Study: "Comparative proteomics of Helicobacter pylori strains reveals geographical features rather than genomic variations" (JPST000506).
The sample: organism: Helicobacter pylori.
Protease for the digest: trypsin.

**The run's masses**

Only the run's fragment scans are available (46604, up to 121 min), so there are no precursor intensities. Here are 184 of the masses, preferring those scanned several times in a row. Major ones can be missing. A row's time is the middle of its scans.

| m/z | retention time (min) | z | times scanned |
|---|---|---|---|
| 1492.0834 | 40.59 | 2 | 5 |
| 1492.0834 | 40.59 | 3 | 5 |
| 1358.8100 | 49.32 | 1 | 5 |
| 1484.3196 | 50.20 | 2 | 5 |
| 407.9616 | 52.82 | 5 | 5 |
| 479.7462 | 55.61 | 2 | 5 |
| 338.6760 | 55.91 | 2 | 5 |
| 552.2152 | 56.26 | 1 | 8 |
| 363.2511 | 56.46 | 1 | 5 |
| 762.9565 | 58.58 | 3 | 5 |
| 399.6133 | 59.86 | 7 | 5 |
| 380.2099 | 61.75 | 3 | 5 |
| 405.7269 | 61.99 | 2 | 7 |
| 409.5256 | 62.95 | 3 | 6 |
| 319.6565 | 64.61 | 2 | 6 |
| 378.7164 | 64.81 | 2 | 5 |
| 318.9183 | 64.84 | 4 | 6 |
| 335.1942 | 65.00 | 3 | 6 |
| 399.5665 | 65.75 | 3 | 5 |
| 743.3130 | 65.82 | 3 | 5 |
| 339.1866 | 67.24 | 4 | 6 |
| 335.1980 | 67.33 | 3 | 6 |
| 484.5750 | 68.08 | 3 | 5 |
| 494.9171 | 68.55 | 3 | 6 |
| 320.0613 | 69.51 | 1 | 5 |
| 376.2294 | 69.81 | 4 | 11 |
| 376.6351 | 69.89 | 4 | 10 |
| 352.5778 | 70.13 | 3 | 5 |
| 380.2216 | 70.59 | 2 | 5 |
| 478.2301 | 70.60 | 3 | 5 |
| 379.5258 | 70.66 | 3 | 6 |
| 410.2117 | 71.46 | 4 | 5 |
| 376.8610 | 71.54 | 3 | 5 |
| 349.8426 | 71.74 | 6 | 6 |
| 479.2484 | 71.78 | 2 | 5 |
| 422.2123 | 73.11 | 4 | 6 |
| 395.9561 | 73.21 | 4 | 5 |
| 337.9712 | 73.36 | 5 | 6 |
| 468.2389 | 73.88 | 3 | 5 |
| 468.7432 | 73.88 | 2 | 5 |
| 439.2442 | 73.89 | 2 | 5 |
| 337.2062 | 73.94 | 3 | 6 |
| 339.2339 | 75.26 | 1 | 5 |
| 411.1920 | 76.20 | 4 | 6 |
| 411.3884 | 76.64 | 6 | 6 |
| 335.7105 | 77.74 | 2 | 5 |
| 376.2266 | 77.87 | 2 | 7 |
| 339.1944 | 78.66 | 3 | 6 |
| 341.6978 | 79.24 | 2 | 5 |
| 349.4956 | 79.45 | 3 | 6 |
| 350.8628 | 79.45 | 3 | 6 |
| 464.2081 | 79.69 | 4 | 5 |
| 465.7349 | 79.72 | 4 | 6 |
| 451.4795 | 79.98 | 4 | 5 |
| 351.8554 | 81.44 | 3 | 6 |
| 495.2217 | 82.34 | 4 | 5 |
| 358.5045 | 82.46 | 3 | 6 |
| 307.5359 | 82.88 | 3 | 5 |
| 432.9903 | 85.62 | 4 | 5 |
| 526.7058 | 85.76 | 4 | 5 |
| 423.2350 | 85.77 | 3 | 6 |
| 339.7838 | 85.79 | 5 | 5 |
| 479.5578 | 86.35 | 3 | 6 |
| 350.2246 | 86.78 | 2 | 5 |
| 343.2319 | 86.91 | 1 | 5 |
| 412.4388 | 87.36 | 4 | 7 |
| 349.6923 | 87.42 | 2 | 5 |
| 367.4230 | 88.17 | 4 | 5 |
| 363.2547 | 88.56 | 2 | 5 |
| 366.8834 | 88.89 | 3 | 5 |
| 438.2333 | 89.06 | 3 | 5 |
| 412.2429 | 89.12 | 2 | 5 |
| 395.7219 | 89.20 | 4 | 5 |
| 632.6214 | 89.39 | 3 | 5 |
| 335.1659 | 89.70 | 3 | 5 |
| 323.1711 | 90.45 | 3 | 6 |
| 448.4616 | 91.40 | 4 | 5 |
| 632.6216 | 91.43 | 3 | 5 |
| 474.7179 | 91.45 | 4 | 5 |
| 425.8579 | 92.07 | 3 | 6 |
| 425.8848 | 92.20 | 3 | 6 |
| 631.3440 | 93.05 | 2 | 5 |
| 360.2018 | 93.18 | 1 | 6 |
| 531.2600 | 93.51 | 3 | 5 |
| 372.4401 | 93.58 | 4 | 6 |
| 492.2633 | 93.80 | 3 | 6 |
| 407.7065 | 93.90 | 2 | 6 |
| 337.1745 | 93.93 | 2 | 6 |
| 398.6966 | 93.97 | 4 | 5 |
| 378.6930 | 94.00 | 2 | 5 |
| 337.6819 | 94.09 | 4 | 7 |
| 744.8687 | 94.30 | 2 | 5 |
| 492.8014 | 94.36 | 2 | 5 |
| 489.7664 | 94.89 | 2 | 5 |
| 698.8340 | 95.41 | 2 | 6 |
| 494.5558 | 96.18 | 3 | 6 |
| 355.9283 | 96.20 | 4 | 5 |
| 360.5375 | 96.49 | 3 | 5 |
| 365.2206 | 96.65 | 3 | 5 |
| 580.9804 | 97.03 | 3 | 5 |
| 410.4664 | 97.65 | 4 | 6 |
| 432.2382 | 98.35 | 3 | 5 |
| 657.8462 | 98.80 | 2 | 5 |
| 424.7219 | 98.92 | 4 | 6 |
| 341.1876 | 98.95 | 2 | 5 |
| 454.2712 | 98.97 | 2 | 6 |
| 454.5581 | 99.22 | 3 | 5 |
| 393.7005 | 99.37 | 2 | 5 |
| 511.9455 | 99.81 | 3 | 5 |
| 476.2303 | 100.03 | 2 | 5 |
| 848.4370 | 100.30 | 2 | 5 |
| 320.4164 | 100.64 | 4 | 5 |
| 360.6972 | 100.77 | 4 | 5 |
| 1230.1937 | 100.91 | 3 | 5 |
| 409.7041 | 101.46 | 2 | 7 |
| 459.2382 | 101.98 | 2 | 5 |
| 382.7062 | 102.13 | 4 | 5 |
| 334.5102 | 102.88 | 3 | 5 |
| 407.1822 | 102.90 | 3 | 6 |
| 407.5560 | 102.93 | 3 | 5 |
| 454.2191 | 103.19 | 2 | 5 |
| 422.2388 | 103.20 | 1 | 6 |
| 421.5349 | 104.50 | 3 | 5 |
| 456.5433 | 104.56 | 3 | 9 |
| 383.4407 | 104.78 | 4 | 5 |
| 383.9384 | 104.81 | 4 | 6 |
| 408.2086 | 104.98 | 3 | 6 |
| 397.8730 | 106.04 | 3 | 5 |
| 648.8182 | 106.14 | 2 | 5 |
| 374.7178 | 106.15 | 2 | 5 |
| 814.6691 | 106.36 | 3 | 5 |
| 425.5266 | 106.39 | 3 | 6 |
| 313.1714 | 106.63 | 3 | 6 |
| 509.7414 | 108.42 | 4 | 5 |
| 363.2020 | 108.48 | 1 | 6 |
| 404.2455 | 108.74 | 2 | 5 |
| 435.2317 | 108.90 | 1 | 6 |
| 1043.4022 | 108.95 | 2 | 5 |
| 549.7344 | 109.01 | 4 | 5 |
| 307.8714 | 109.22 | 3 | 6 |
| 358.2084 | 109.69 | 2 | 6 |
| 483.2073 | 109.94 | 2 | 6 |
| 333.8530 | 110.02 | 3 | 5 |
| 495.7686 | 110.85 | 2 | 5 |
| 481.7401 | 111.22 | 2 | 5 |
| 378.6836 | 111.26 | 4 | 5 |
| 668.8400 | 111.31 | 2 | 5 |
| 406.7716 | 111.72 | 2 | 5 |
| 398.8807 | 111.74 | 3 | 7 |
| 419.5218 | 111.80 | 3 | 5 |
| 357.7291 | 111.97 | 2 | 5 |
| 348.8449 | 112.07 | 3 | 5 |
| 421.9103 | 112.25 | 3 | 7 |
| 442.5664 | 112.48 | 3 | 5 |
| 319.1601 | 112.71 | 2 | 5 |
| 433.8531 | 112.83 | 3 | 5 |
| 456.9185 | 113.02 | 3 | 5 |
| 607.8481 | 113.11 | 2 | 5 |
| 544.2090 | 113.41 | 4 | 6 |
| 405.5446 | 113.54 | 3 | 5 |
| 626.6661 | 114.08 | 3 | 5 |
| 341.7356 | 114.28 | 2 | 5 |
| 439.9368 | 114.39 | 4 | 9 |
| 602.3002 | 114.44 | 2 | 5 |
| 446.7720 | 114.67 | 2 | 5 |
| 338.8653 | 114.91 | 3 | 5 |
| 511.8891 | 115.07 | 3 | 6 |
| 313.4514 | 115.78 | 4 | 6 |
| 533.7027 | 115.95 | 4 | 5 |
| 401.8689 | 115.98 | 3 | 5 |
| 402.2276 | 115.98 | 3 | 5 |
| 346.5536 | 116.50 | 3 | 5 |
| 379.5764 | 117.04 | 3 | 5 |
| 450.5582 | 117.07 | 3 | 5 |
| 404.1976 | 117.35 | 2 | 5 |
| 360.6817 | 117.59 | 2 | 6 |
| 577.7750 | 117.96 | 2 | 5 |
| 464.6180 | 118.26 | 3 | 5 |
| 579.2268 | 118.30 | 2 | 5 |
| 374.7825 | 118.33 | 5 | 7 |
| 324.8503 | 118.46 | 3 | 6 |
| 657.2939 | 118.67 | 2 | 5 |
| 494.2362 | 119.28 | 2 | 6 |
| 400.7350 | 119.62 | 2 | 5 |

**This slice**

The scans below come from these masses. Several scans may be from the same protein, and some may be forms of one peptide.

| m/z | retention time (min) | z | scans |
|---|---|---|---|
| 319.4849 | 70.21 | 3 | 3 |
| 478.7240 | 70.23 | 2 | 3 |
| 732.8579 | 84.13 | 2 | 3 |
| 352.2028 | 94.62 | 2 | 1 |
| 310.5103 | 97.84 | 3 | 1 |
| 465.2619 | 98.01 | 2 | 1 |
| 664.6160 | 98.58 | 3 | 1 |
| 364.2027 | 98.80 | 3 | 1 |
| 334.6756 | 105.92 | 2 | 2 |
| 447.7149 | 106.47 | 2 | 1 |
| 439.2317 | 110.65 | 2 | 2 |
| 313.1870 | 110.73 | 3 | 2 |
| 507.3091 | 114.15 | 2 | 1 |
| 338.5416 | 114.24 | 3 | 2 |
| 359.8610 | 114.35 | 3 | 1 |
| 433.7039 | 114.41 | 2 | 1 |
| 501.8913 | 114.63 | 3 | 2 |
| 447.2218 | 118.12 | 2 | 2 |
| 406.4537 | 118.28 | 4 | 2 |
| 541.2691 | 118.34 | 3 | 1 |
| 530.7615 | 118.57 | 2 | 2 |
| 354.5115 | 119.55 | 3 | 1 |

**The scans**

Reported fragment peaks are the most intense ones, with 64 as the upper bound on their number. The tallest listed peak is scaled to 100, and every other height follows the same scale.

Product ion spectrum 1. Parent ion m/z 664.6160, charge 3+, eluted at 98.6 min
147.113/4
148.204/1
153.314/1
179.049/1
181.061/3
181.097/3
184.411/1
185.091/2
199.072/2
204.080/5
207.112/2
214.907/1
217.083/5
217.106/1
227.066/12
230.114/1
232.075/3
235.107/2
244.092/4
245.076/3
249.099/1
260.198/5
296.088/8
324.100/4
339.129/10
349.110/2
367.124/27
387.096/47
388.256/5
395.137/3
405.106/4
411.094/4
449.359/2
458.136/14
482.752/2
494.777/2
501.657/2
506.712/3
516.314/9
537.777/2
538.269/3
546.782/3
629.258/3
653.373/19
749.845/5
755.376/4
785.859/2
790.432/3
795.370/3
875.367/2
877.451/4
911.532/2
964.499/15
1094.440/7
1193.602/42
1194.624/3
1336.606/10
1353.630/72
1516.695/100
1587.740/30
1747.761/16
Top hit: EDC[+57.0215]AYC[+57.0215]TQSSHHQGAIK [0.99]
Protein: Biotin synthase (bioB, O25956)
Fragment assignments: {"147.113": "y1", "204.080": "int(C[+57.0215]A-28)", "207.112": "int(AY-28)", "217.083": "a2", "227.066": "b2-18", "230.114": "int(TQ)", "232.075": "int(C[+57.0215]A)", "235.107": "int(AY)", "245.076": "b2", "260.198": "y2", "324.100": "int(YC[+57.0215])", "387.096": "b3-18", "388.256": "y4", "395.137": "int(C[+57.0215]AY)", "405.106": "b3", "458.136": "b4-18", "482.752": "y9^2", "516.314": "y5", "537.777": "y10-18^2", "538.269": "y10-17^2", "546.782": "y10^2", "653.373": "y6", "749.845": "y13-18^2", "785.859": "y14-17^2", "790.432": "y7", "964.499": "y9", "1193.602": "y11", "1336.606": "y12-17", "1353.630": "y12", "1516.695": "y13", "1587.740": "y14", "1747.761": "y15"}

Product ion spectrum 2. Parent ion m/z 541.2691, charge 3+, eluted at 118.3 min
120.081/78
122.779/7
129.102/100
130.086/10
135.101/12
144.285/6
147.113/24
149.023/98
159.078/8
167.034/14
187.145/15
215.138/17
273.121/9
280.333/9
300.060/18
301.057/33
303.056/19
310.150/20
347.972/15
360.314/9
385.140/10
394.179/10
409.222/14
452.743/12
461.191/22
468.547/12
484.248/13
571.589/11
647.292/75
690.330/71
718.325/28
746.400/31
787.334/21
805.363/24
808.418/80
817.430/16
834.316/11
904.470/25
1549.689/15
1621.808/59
Top hit: GGGRGDFASAGGKDIEK [0.90]
Protein: a variant or close relative of Alanine--tRNA ligase (alaS, P56452)
Fragment assignments: {"120.081": "imm F", "129.102": "y1-18", "130.086": "y1-17", "147.113": "y1", "273.121": "int(SAGG)", "394.179": "b9-18^2", "409.222": "y8^2", "452.743": "y9^2", "484.248": "y14^3", "647.292": "b7", "690.330": "a8", "718.325": "b8", "746.400": "y7", "787.334": "b9-18", "805.363": "b9", "817.430": "y8", "904.470": "y9"}

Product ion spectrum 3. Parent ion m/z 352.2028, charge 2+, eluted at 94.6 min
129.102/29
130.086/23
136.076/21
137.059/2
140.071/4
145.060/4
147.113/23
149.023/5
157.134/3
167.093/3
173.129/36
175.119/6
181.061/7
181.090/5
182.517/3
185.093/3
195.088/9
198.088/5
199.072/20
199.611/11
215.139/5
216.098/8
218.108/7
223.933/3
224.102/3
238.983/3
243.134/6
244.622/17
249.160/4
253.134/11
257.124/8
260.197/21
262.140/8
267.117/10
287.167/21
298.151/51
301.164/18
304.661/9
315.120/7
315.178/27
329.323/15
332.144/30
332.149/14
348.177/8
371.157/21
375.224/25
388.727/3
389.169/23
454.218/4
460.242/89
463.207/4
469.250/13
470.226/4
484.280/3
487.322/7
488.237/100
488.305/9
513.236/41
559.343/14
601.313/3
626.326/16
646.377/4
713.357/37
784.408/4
Top hit: GSALIDK [0.99]
Protein: MCE family protein (F7218_03135, A0A7K1P076)
Fragment assignments: {"129.102": "y1-18", "130.086": "y1-17", "145.060": "b2", "147.113": "y1", "198.088": "b3-18", "216.098": "b3", "262.140": "y2", "315.178": "y6-17^2", "375.224": "y3", "488.305": "y4", "559.343": "y5", "646.377": "y6"}

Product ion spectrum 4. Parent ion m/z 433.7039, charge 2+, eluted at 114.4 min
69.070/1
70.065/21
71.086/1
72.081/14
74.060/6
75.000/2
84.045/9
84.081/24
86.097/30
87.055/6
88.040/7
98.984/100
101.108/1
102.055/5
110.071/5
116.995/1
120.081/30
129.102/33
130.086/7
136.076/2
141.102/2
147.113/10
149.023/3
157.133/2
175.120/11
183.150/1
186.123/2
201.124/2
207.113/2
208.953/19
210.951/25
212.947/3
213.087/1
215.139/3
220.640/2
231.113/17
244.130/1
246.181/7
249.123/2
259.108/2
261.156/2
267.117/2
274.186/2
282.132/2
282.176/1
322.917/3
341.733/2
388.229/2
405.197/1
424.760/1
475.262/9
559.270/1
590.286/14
Top hit: EFDSNVR [0.85]
Protein: UDP-N-acetylmuramate--L-alanine ligase (murC, O25340)
Fragment assignments: {"72.081": "imm V", "84.045": "imm E-18", "87.055": "imm N", "88.040": "imm D", "102.055": "a1", "120.081": "imm F", "175.120": "y1", "249.123": "a2", "259.108": "b2-18", "274.186": "y2", "388.229": "y3", "475.262": "y4", "590.286": "y5"}

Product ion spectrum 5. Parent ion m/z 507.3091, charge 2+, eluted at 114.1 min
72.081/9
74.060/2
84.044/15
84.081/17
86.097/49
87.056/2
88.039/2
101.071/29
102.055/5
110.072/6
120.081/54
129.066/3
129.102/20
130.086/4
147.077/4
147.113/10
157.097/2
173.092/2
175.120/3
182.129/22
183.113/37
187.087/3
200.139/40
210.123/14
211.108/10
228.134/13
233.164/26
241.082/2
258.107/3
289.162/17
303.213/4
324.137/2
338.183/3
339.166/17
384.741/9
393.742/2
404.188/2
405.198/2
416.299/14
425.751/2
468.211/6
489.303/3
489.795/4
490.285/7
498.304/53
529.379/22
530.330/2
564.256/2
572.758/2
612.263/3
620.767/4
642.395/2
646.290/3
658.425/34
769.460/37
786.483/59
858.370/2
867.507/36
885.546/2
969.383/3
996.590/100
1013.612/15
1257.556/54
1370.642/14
Top hit: QVQEILRK [0.99]
Protein: Uncharacterized protein (HGK51_04235, A0ABD7CCE2)
Fragment assignments: {"72.081": "imm V", "84.044": "imm E-18", "84.081": "imm K-17", "86.097": "imm L/I", "101.071": "a1", "102.055": "imm E", "129.102": "y1-18", "130.086": "y1-17", "147.113": "y1", "200.139": "a2", "210.123": "b2-18", "211.108": "b2-17", "228.134": "b2", "258.107": "int(QE)", "303.213": "y2", "338.183": "b3-18", "339.166": "b3-17", "384.741": "y6-18^2", "393.742": "y6^2", "416.299": "y3", "468.211": "b4-17", "498.304": "prec-18^2", "529.379": "y4", "658.425": "y5", "769.460": "y6-17", "786.483": "y6", "867.507": "b7", "885.546": "y7", "1013.612": "prec"}
Further peaks fit a co-eluting peptide: FINERPDNQDGGR, 3+, precursor 506.57. Ions: y1 175.120, y3 289.162, y4 404.188, y6 646.290, y8 858.370, y11 1257.556, y12 1370.642

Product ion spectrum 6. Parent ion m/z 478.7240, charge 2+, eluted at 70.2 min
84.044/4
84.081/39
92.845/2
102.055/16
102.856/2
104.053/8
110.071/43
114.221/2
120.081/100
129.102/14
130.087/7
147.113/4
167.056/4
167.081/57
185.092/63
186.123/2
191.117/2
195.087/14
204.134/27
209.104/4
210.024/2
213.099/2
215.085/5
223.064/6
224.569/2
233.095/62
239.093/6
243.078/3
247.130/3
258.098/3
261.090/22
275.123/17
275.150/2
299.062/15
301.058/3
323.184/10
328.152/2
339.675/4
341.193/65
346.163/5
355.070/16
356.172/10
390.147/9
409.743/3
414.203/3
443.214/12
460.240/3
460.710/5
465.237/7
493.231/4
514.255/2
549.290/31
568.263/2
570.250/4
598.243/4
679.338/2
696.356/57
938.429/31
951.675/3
Top hit: EMFAHHGK [0.99]
Protein: Urease subunit beta (ureB, P69996)
Fragment assignments: {"84.044": "imm E-18", "84.081": "imm K-17", "102.055": "a1", "104.053": "imm M", "110.071": "imm H", "120.081": "imm F", "129.102": "y1-18", "130.087": "y1-17", "147.113": "y1", "186.123": "y2-18", "195.087": "int(HG)", "204.134": "y2", "209.104": "int(AH)", "233.095": "a2", "243.078": "b2-18", "247.130": "int(HH-28)", "261.090": "b2", "275.123": "int(HH)", "275.150": "y5^2", "323.184": "y3-18", "341.193": "y3", "346.163": "int(AHH)", "356.172": "int(FAH)", "390.147": "b3-18", "414.203": "y7^2", "460.240": "y4-18", "493.231": "int(FAHH)", "549.290": "y5", "598.243": "b5-18", "679.338": "y6-17", "696.356": "y6"}

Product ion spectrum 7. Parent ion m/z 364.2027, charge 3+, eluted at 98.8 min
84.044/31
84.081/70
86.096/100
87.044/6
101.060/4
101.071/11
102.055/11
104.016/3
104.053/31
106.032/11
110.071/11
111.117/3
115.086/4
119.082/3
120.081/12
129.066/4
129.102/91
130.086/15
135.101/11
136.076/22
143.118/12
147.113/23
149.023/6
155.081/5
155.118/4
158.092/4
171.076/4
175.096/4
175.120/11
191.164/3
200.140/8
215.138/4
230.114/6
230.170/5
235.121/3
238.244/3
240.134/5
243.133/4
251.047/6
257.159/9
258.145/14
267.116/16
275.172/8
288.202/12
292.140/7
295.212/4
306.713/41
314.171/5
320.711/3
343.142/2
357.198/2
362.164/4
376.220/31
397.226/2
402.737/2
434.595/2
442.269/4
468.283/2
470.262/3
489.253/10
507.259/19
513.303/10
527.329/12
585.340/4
Top hit: AKIEAAMTQK [0.99]
Protein: a variant or close relative of Ribosomal RNA small subunit methyltransferase I (rsmI, A0A7K1P0U8)
Fragment assignments: {"84.044": "imm E-18", "84.081": "imm K-17", "86.096": "imm L/I", "101.071": "imm Q", "102.055": "imm E", "104.053": "imm M", "129.102": "y1-18", "130.086": "y1-17", "147.113": "y1", "200.140": "b2", "257.159": "b5^2", "258.145": "y2-17", "275.172": "y2", "295.212": "b3-18", "314.171": "int(IEA)", "376.220": "y3", "442.269": "b4", "489.253": "y4-18", "507.259": "y4", "513.303": "b5"}

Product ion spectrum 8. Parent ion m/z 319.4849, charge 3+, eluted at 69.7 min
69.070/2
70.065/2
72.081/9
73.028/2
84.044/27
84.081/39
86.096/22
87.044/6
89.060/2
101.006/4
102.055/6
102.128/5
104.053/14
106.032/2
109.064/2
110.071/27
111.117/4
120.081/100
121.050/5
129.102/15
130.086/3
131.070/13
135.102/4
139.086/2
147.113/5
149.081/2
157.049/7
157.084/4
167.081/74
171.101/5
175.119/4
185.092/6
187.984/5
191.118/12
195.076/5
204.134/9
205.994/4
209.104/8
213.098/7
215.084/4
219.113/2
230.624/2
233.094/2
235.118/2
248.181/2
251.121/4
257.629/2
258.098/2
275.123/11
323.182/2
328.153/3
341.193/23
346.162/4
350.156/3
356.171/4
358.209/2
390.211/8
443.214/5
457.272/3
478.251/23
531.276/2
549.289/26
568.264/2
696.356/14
Same neutral mass as scan 6, at another charge. The peaks in common include that scan's y1, y2, y3, y5 and y6.
Top hit: EMFAHHGK [0.99]
Protein: Urease subunit beta (ureB, P69996)
Fragment assignments: {"84.044": "imm E-18", "84.081": "imm K-17", "102.055": "a1", "104.053": "imm M", "110.071": "imm H", "120.081": "imm F", "129.102": "y1-18", "130.086": "y1-17", "147.113": "y1", "171.101": "y3^2", "191.118": "int(FA-28)", "204.134": "y2", "209.104": "int(AH)", "219.113": "int(FA)", "233.094": "a2", "275.123": "int(HH)", "323.182": "y3-18", "341.193": "y3", "346.162": "int(AHH)", "356.171": "int(FAH)", "478.251": "y4", "549.289": "y5", "696.356": "y6"}

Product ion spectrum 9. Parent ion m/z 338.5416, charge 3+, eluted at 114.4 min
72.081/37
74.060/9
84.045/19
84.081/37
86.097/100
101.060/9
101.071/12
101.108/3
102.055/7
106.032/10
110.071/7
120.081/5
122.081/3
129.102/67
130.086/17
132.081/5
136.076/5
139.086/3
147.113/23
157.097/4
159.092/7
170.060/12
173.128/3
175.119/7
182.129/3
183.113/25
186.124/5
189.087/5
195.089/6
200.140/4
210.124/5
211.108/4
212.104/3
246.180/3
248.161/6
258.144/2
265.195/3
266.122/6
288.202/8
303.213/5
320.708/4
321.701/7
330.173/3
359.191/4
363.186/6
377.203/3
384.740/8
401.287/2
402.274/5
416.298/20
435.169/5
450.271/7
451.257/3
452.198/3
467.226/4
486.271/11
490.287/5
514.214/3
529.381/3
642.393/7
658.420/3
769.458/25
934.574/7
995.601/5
Same neutral mass as scan 5, in a different charge state and at about the same time. Recurring here: scan 5's y1, y2, y3, y4 and y5.
Top hit: QVQEILRK [0.99]
Protein: Uncharacterized protein (HGK51_04235, A0ABD7CCE2)
Fragment assignments: {"72.081": "imm V", "74.060": "y1^2", "84.045": "imm E-18", "84.081": "imm K-17", "86.097": "imm L/I", "101.071": "a1", "101.108": "imm K", "102.055": "imm E", "129.102": "y1-18", "130.086": "y1-17", "147.113": "y1", "200.140": "a2", "210.124": "b2-18", "211.108": "b2-17", "265.195": "y4^2", "303.213": "y2", "320.708": "y5-18^2", "384.740": "y6-18^2", "416.298": "y3", "467.226": "b4-18", "529.381": "y4", "658.420": "y5", "769.458": "y6-17"}

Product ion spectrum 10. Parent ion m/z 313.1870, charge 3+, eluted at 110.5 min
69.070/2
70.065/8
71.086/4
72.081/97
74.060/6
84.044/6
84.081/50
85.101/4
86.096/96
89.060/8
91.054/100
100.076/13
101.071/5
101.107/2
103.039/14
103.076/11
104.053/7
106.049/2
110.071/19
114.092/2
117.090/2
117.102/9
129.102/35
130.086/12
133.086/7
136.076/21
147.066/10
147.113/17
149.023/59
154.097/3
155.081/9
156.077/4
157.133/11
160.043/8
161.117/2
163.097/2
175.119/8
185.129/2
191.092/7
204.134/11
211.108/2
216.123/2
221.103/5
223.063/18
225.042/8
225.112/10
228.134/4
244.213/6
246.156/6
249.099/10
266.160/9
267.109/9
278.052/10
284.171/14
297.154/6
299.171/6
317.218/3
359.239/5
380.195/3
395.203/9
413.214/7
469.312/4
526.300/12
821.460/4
Top hit: VQALLEHK [0.99]
Protein: Alanine--tRNA ligase (alaS, P56452)
Fragment assignments: {"72.081": "imm V", "74.060": "y1^2", "84.044": "imm E-18", "84.081": "imm K-17", "86.096": "imm L/I", "101.071": "imm Q", "101.107": "imm K", "110.071": "imm H", "129.102": "y1-18", "130.086": "y1-17", "147.113": "y1", "211.108": "b2-17", "228.134": "b2", "266.160": "y2-18", "284.171": "y2", "299.171": "b3", "380.195": "int(LEH)", "395.203": "y3-18", "413.214": "y3", "526.300": "y4"}

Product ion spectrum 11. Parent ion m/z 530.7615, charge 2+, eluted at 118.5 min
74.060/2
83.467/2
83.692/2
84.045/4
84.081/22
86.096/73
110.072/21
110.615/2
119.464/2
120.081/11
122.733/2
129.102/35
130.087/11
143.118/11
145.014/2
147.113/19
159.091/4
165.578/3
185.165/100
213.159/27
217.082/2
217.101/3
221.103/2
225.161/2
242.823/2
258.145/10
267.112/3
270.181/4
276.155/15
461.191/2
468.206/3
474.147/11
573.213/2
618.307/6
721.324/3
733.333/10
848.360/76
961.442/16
Top hit: VLDDENVEK [0.99]
Protein: MCE family protein (F7218_03135, A0A7K1P076)
Fragment assignments: {"84.045": "imm E-18", "84.081": "imm K-17", "86.096": "imm L/I", "129.102": "y1-18", "130.087": "y1-17", "147.113": "y1", "185.165": "a2", "213.159": "b2", "258.145": "y2-18", "276.155": "y2", "474.147": "int(DDEN)", "618.307": "y5", "733.333": "y6", "848.360": "y7", "961.442": "y8"}

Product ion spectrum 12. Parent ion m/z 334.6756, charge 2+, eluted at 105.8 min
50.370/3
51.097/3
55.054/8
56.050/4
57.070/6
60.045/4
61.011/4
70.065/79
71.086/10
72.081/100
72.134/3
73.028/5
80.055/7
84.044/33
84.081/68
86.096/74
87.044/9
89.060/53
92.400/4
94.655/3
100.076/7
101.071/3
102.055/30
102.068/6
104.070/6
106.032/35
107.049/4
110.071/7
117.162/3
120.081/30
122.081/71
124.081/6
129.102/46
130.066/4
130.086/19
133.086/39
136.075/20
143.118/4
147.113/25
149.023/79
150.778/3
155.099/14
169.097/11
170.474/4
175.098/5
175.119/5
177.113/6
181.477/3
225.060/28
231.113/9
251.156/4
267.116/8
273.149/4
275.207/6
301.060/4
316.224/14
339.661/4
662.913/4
Top hit: no confident match

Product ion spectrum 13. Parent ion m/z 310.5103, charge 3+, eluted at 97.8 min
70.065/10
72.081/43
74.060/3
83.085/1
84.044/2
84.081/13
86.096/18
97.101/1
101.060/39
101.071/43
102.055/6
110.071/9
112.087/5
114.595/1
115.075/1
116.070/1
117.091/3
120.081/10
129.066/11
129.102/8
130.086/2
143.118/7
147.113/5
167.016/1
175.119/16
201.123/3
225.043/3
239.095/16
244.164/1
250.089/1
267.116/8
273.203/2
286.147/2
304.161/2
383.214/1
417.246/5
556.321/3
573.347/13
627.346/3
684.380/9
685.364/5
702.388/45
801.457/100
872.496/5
Top hit: GAVERLER [0.99]
Protein: Small ribosomal subunit protein uS4 (rpsD, Q9ZJT4)
Fragment assignments: {"72.081": "imm V", "84.044": "imm E-18", "86.096": "imm L/I", "101.071": "a2", "102.055": "imm E", "112.087": "imm R-17", "129.066": "b2", "175.119": "y1", "304.161": "y2", "417.246": "y3", "556.321": "y4-17", "573.347": "y4", "684.380": "y5-18", "685.364": "y5-17", "702.388": "y5", "801.457": "y6", "872.496": "y7"}

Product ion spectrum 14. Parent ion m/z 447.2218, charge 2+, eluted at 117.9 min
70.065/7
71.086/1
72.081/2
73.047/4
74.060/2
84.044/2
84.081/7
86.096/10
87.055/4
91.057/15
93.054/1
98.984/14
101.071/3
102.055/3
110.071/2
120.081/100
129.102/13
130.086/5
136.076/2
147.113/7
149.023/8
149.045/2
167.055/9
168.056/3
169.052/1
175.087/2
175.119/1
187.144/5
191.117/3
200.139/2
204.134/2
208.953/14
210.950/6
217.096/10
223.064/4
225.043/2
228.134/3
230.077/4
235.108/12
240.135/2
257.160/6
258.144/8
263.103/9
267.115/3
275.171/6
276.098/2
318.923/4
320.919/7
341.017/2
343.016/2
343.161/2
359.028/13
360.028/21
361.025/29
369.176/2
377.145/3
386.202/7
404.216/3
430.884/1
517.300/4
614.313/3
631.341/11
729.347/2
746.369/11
Top hit: FDNLEQK [0.99]
Protein: Cytotoxin associated protein A (cagA, A0A286P1A5)
Fragment assignments: {"84.044": "imm E-18", "84.081": "imm K-17", "86.096": "imm L/I", "87.055": "imm N", "101.071": "imm Q", "102.055": "imm E", "120.081": "imm F", "129.102": "y1-18", "130.086": "y1-17", "147.113": "y1", "200.139": "int(NL-28)", "228.134": "int(NL)", "230.077": "int(DN)", "235.108": "a2", "257.160": "y2-18", "258.144": "y2-17", "263.103": "b2", "275.171": "y2", "343.161": "int(DNL)", "377.145": "b3", "386.202": "y3-18", "404.216": "y3", "517.300": "y4", "614.313": "y5-17", "631.341": "y5", "729.347": "y6-17", "746.369": "y6"}

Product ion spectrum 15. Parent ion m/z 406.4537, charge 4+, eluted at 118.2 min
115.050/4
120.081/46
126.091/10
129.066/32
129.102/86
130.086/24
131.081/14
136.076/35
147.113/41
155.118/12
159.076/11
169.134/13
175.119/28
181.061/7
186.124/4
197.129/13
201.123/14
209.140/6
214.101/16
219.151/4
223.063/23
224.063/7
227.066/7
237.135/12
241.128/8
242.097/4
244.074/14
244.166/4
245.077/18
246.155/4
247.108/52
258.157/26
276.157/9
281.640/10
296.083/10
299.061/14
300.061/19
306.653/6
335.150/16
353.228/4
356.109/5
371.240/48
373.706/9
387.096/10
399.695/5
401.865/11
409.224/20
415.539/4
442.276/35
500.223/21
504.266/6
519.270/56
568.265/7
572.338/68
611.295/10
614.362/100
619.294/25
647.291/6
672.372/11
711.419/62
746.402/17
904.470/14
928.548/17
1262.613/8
Top hit: GGGRGDFASAGGKDIEK picked at isotope +1 [0.99]
Protein: a variant or close relative of Alanine--tRNA ligase (alaS, P56452)
Fragment assignments: {"115.050": "b2", "120.081": "imm F", "129.102": "y1-18", "130.086": "y1-17", "147.113": "y1", "276.157": "y2", "373.706": "y7^2", "409.224": "y8^2", "500.223": "b6", "504.266": "y4", "619.294": "a7", "647.291": "b7", "746.402": "y7", "904.470": "y9"}

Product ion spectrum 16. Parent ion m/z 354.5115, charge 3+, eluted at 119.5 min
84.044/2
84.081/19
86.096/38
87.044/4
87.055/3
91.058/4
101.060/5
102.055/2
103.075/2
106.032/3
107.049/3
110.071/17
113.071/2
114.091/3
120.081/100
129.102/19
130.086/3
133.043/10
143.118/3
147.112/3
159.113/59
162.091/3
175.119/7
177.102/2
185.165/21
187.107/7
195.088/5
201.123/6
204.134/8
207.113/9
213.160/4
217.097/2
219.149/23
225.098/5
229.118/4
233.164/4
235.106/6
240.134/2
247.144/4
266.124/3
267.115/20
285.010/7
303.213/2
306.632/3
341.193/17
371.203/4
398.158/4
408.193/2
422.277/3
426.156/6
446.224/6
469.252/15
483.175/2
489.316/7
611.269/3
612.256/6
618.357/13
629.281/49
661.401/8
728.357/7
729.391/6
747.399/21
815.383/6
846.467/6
Top hit: VFSVC[+57.0215]GAHGK [0.99]
Protein: UDP-N-acetylmuramate--L-alanine ligase (murC, O25340)
Fragment assignments: {"84.081": "imm K-17", "110.071": "imm H", "120.081": "imm F", "129.102": "y1-18", "130.086": "y1-17", "133.043": "imm C(cam)", "147.112": "y1", "187.107": "y2-17", "195.088": "int(HG)", "204.134": "y2", "207.113": "int(FS-28)", "217.097": "int(FS-18)", "219.149": "a2", "235.106": "int(FS)", "247.144": "b2", "266.124": "int(GAH)", "306.632": "y6-17^2", "341.193": "y3", "408.193": "y8^2", "426.156": "int(C[+57.0215]GAH)", "469.252": "y5", "612.256": "y6-17", "629.281": "y6", "728.357": "y7", "815.383": "y8"}

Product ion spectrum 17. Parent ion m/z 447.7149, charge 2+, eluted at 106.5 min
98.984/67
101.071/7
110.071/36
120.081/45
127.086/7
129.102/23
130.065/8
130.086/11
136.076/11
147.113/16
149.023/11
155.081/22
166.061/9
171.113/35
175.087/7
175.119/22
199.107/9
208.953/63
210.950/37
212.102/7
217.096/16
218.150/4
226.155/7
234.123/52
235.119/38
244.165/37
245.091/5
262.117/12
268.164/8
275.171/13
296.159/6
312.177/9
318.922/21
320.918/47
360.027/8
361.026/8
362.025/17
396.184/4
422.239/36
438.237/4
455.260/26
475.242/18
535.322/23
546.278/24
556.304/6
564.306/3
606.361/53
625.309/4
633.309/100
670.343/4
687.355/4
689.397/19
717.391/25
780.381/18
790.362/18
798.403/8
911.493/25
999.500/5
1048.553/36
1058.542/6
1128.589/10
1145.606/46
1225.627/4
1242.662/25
Top hit: NFSAYHR [0.99]
Protein: ABC transporter ATP-binding protein (RGC63_05405, A0AAW9KD54)
Fragment assignments: {"110.071": "imm H", "120.081": "imm F", "136.076": "imm Y", "175.119": "y1", "234.123": "a2", "245.091": "b2-17", "262.117": "b2", "312.177": "y2", "475.242": "y3", "546.278": "y4", "633.309": "y5", "780.381": "y6"}

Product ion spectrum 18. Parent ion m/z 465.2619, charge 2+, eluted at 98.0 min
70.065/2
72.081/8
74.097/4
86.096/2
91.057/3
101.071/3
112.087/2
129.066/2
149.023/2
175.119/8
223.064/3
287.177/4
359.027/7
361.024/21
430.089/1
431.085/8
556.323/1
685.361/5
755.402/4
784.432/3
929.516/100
Top hit: GAVERLER [0.90]
Protein: Small ribosomal subunit protein uS4 (rpsD, Q9ZJT4)
Fragment assignments: {"72.081": "imm V", "86.096": "imm L/I", "101.071": "a2", "112.087": "imm R-17", "129.066": "b2", "175.119": "y1", "287.177": "y4^2", "556.323": "y4-17", "685.361": "y5-17", "755.402": "b7", "784.432": "y6-17", "929.516": "prec"}

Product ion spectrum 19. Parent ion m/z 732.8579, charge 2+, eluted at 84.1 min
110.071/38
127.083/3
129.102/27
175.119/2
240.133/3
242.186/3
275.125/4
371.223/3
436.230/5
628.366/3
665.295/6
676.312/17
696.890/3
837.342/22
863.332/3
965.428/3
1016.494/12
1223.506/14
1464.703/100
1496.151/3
Top hit: LKEEKGDNDNFR [0.99]
Protein: Urease subunit beta (ureB, P69996)
Fragment assignments: {"175.119": "y1", "242.186": "b2", "371.223": "b3", "436.230": "y3", "628.366": "b5", "665.295": "y5", "676.312": "y11^2", "837.342": "y7", "965.428": "y8", "1223.506": "y10", "1464.703": "prec"}

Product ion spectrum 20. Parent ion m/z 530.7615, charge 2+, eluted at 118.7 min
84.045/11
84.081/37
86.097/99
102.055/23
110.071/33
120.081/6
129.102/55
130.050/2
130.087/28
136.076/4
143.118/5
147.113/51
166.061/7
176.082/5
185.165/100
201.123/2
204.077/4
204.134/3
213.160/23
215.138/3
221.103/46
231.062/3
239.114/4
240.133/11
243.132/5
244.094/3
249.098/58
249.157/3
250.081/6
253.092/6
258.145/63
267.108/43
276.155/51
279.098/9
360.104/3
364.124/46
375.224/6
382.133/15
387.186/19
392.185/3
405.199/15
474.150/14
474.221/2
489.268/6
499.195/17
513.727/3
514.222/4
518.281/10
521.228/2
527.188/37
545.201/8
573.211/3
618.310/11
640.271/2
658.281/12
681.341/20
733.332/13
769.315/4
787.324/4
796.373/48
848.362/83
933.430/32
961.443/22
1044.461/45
The same precursor as scan 11 and at about the same time. Shared peaks include that scan's b2, y1, y2, y5, y6, y7 and y8.
Top hit: VLDDENVEK [0.99]
Protein: MCE family protein (F7218_03135, A0A7K1P076)
Fragment assignments: {"84.045": "imm E-18", "84.081": "imm K-17", "86.097": "imm L/I", "102.055": "imm E", "129.102": "y1-18", "130.087": "y1-17", "147.113": "y1", "185.165": "a2", "213.160": "b2", "231.062": "int(DD)", "244.094": "int(EN)", "258.145": "y2-18", "276.155": "y2", "360.104": "int(DDE)", "375.224": "y3", "474.150": "int(DDEN)", "489.268": "y4", "618.310": "y5", "733.332": "y6", "848.362": "y7", "961.443": "y8"}
Further peaks fit a co-eluting peptide: EHDYLEEK, 2+, precursor 531.74. Ions: b2 267.108, b3 382.133, y3 405.199, y4 518.281, b4 545.201, b5 658.281, y5 681.341, b6 787.324, y6 796.373, y7 933.430

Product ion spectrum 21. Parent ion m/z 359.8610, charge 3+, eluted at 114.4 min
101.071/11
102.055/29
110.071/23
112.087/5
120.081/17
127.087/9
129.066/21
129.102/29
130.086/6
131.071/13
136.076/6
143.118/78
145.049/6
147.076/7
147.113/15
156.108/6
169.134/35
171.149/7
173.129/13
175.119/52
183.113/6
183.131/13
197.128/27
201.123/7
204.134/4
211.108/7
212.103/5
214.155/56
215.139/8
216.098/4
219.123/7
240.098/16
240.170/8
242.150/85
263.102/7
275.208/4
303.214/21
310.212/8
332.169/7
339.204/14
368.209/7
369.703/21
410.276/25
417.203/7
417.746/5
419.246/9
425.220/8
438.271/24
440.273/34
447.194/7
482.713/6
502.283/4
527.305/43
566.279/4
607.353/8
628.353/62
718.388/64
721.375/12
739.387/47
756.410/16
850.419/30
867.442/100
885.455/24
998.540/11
Top hit: NEVQNAFKK [0.90]
Protein: site-specific DNA-methyltransferase (adenine-specific) (HK440_07590, A0AAE7DV34)
Fragment assignments: {"101.071": "imm Q", "102.055": "imm E", "120.081": "imm F", "129.102": "y1-18", "130.086": "y1-17", "147.113": "y1", "216.098": "a2", "275.208": "y2", "368.209": "y6^2", "417.746": "y7^2", "607.353": "y5", "718.388": "y6-17"}

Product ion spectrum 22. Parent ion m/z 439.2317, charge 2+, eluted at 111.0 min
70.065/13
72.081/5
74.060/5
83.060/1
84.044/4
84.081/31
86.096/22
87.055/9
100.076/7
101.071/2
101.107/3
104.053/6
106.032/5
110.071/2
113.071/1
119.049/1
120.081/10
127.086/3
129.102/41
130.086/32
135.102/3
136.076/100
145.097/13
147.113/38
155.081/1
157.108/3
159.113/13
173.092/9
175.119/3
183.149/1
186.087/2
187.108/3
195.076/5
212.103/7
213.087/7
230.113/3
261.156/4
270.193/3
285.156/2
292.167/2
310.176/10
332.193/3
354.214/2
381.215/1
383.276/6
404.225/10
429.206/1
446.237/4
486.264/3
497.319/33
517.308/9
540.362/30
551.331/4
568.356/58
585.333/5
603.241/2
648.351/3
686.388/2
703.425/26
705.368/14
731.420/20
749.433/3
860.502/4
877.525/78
Top hit: ATGMLTQR [0.90]
Protein: a variant or close relative of Cytotoxin associated protein A (cagA, A0A286P1A5)
Fragment assignments: {"74.060": "imm T", "84.044": "imm Q-17", "86.096": "imm L/I", "101.071": "imm Q", "104.053": "imm M", "145.097": "a2", "155.081": "b2-18", "157.108": "y1-18", "173.092": "b2", "175.119": "y1", "212.103": "b3-18", "230.113": "b3", "404.225": "y3", "517.308": "y4", "648.351": "y5", "705.368": "y6"}
Further peaks fit a co-eluting peptide: RLINAYK, 2+, precursor 439.27. Ions: y1 147.113, b2 270.193, y2 310.176, y3 381.215, b3 383.276, b4 497.319, b5 568.356, b6 731.420

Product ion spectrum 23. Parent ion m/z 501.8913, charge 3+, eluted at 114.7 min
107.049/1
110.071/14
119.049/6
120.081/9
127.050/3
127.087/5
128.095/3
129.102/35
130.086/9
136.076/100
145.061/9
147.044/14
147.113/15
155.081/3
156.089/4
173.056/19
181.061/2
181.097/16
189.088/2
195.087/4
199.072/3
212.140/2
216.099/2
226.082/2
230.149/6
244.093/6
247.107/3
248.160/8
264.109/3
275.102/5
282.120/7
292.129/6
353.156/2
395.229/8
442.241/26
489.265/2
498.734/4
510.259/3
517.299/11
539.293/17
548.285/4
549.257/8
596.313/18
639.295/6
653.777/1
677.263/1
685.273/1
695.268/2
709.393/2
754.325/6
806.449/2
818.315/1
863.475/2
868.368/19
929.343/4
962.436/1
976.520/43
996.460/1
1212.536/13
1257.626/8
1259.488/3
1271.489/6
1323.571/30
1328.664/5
Top hit: YQDTKNDEDFTK [0.99]
Protein: Thioredoxin fold domain-containing protein (HGK51_05095, A0ABD7CDU5)
Fragment assignments: {"120.081": "imm F", "129.102": "y1-18", "130.086": "y1-17", "136.076": "imm Y", "147.113": "y1", "216.099": "int(QD-28)", "230.149": "y2-18", "244.093": "int(QD)", "248.160": "y2", "275.102": "b2-17", "292.129": "b2", "395.229": "y3", "498.734": "y8^2", "510.259": "y4", "549.257": "y9^2", "639.295": "y5", "754.325": "y6", "868.368": "y7", "996.460": "y8", "1212.536": "y10", "1323.571": "y11-17"}

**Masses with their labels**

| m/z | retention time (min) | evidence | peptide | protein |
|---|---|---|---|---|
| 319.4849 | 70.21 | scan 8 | EMFAHHGK | ureB |
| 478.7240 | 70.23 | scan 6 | EMFAHHGK | ureB |
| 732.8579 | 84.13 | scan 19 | LKEEKGDNDNFR | ureB |
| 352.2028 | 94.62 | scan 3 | GSALIDK | MCE family protein (A0A7K1P076) |
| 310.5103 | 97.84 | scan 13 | GAVERLER | rpsD |
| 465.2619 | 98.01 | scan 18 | GAVERLER | rpsD |
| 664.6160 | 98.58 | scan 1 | EDC[+57.0215]AYC[+57.0215]TQSSHHQGAIK | bioB |
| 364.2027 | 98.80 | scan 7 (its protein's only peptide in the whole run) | AKIEAAMTQK | a variant or close relative of rsmI (rests on one peptide) |
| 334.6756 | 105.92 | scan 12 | unknown | - |
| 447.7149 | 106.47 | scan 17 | NFSAYHR | ABC transporter ATP-binding protein (A0AAW9KD54) |
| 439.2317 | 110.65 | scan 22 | ATGMLTQR | a variant or close relative of cagA |
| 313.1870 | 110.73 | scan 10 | VQALLEHK | alaS |
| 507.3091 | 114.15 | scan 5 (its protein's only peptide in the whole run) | QVQEILRK | Uncharacterized protein (A0ABD7CCE2) (rests on one peptide) |
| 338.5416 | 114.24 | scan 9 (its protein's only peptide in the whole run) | QVQEILRK | Uncharacterized protein (A0ABD7CCE2) (rests on one peptide) |
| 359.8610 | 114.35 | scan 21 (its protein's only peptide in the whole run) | NEVQNAFKK | site-specific DNA-methyltransferase (adenine-specific) (A0AAE7DV34) (rests on one peptide) |
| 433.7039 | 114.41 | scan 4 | EFDSNVR | murC |
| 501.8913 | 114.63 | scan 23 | YQDTKNDEDFTK | Thioredoxin fold domain-containing protein (A0ABD7CDU5) |
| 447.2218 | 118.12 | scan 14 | FDNLEQK | cagA |
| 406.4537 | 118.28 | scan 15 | GGGRGDFASAGGKDIEK picked at isotope +1 | a variant or close relative of alaS |
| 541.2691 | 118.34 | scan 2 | GGGRGDFASAGGKDIEK | a variant or close relative of alaS |
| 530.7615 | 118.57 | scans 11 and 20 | VLDDENVEK | MCE family protein (A0A7K1P076) |
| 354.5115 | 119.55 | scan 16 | VFSVC[+57.0215]GAHGK | murC |

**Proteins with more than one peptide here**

- Scans 2, 10 and 15: 2 peptides of Alanine--tRNA ligase (alaS, P56452) or of its close relatives.
- Scans 3, 11 and 20: 2 peptides of MCE family protein (F7218_03135, A0A7K1P076). These scans cover residues 164-172 and 251-257 of its 271 residues.
- Scans 4 and 16: 2 peptides of UDP-N-acetylmuramate--L-alanine ligase (murC, O25340). These scans cover residues 116-125 and 149-155 of its 449 residues.
- Scans 6, 8 and 19: 2 peptides of Urease subunit beta (ureB, P69996). These scans cover residues 390-401 and 477-484 of its 569 residues.
- Scans 14 and 22: 2 peptides of Cytotoxin associated protein A (cagA, A0A286P1A5) or of its close relatives.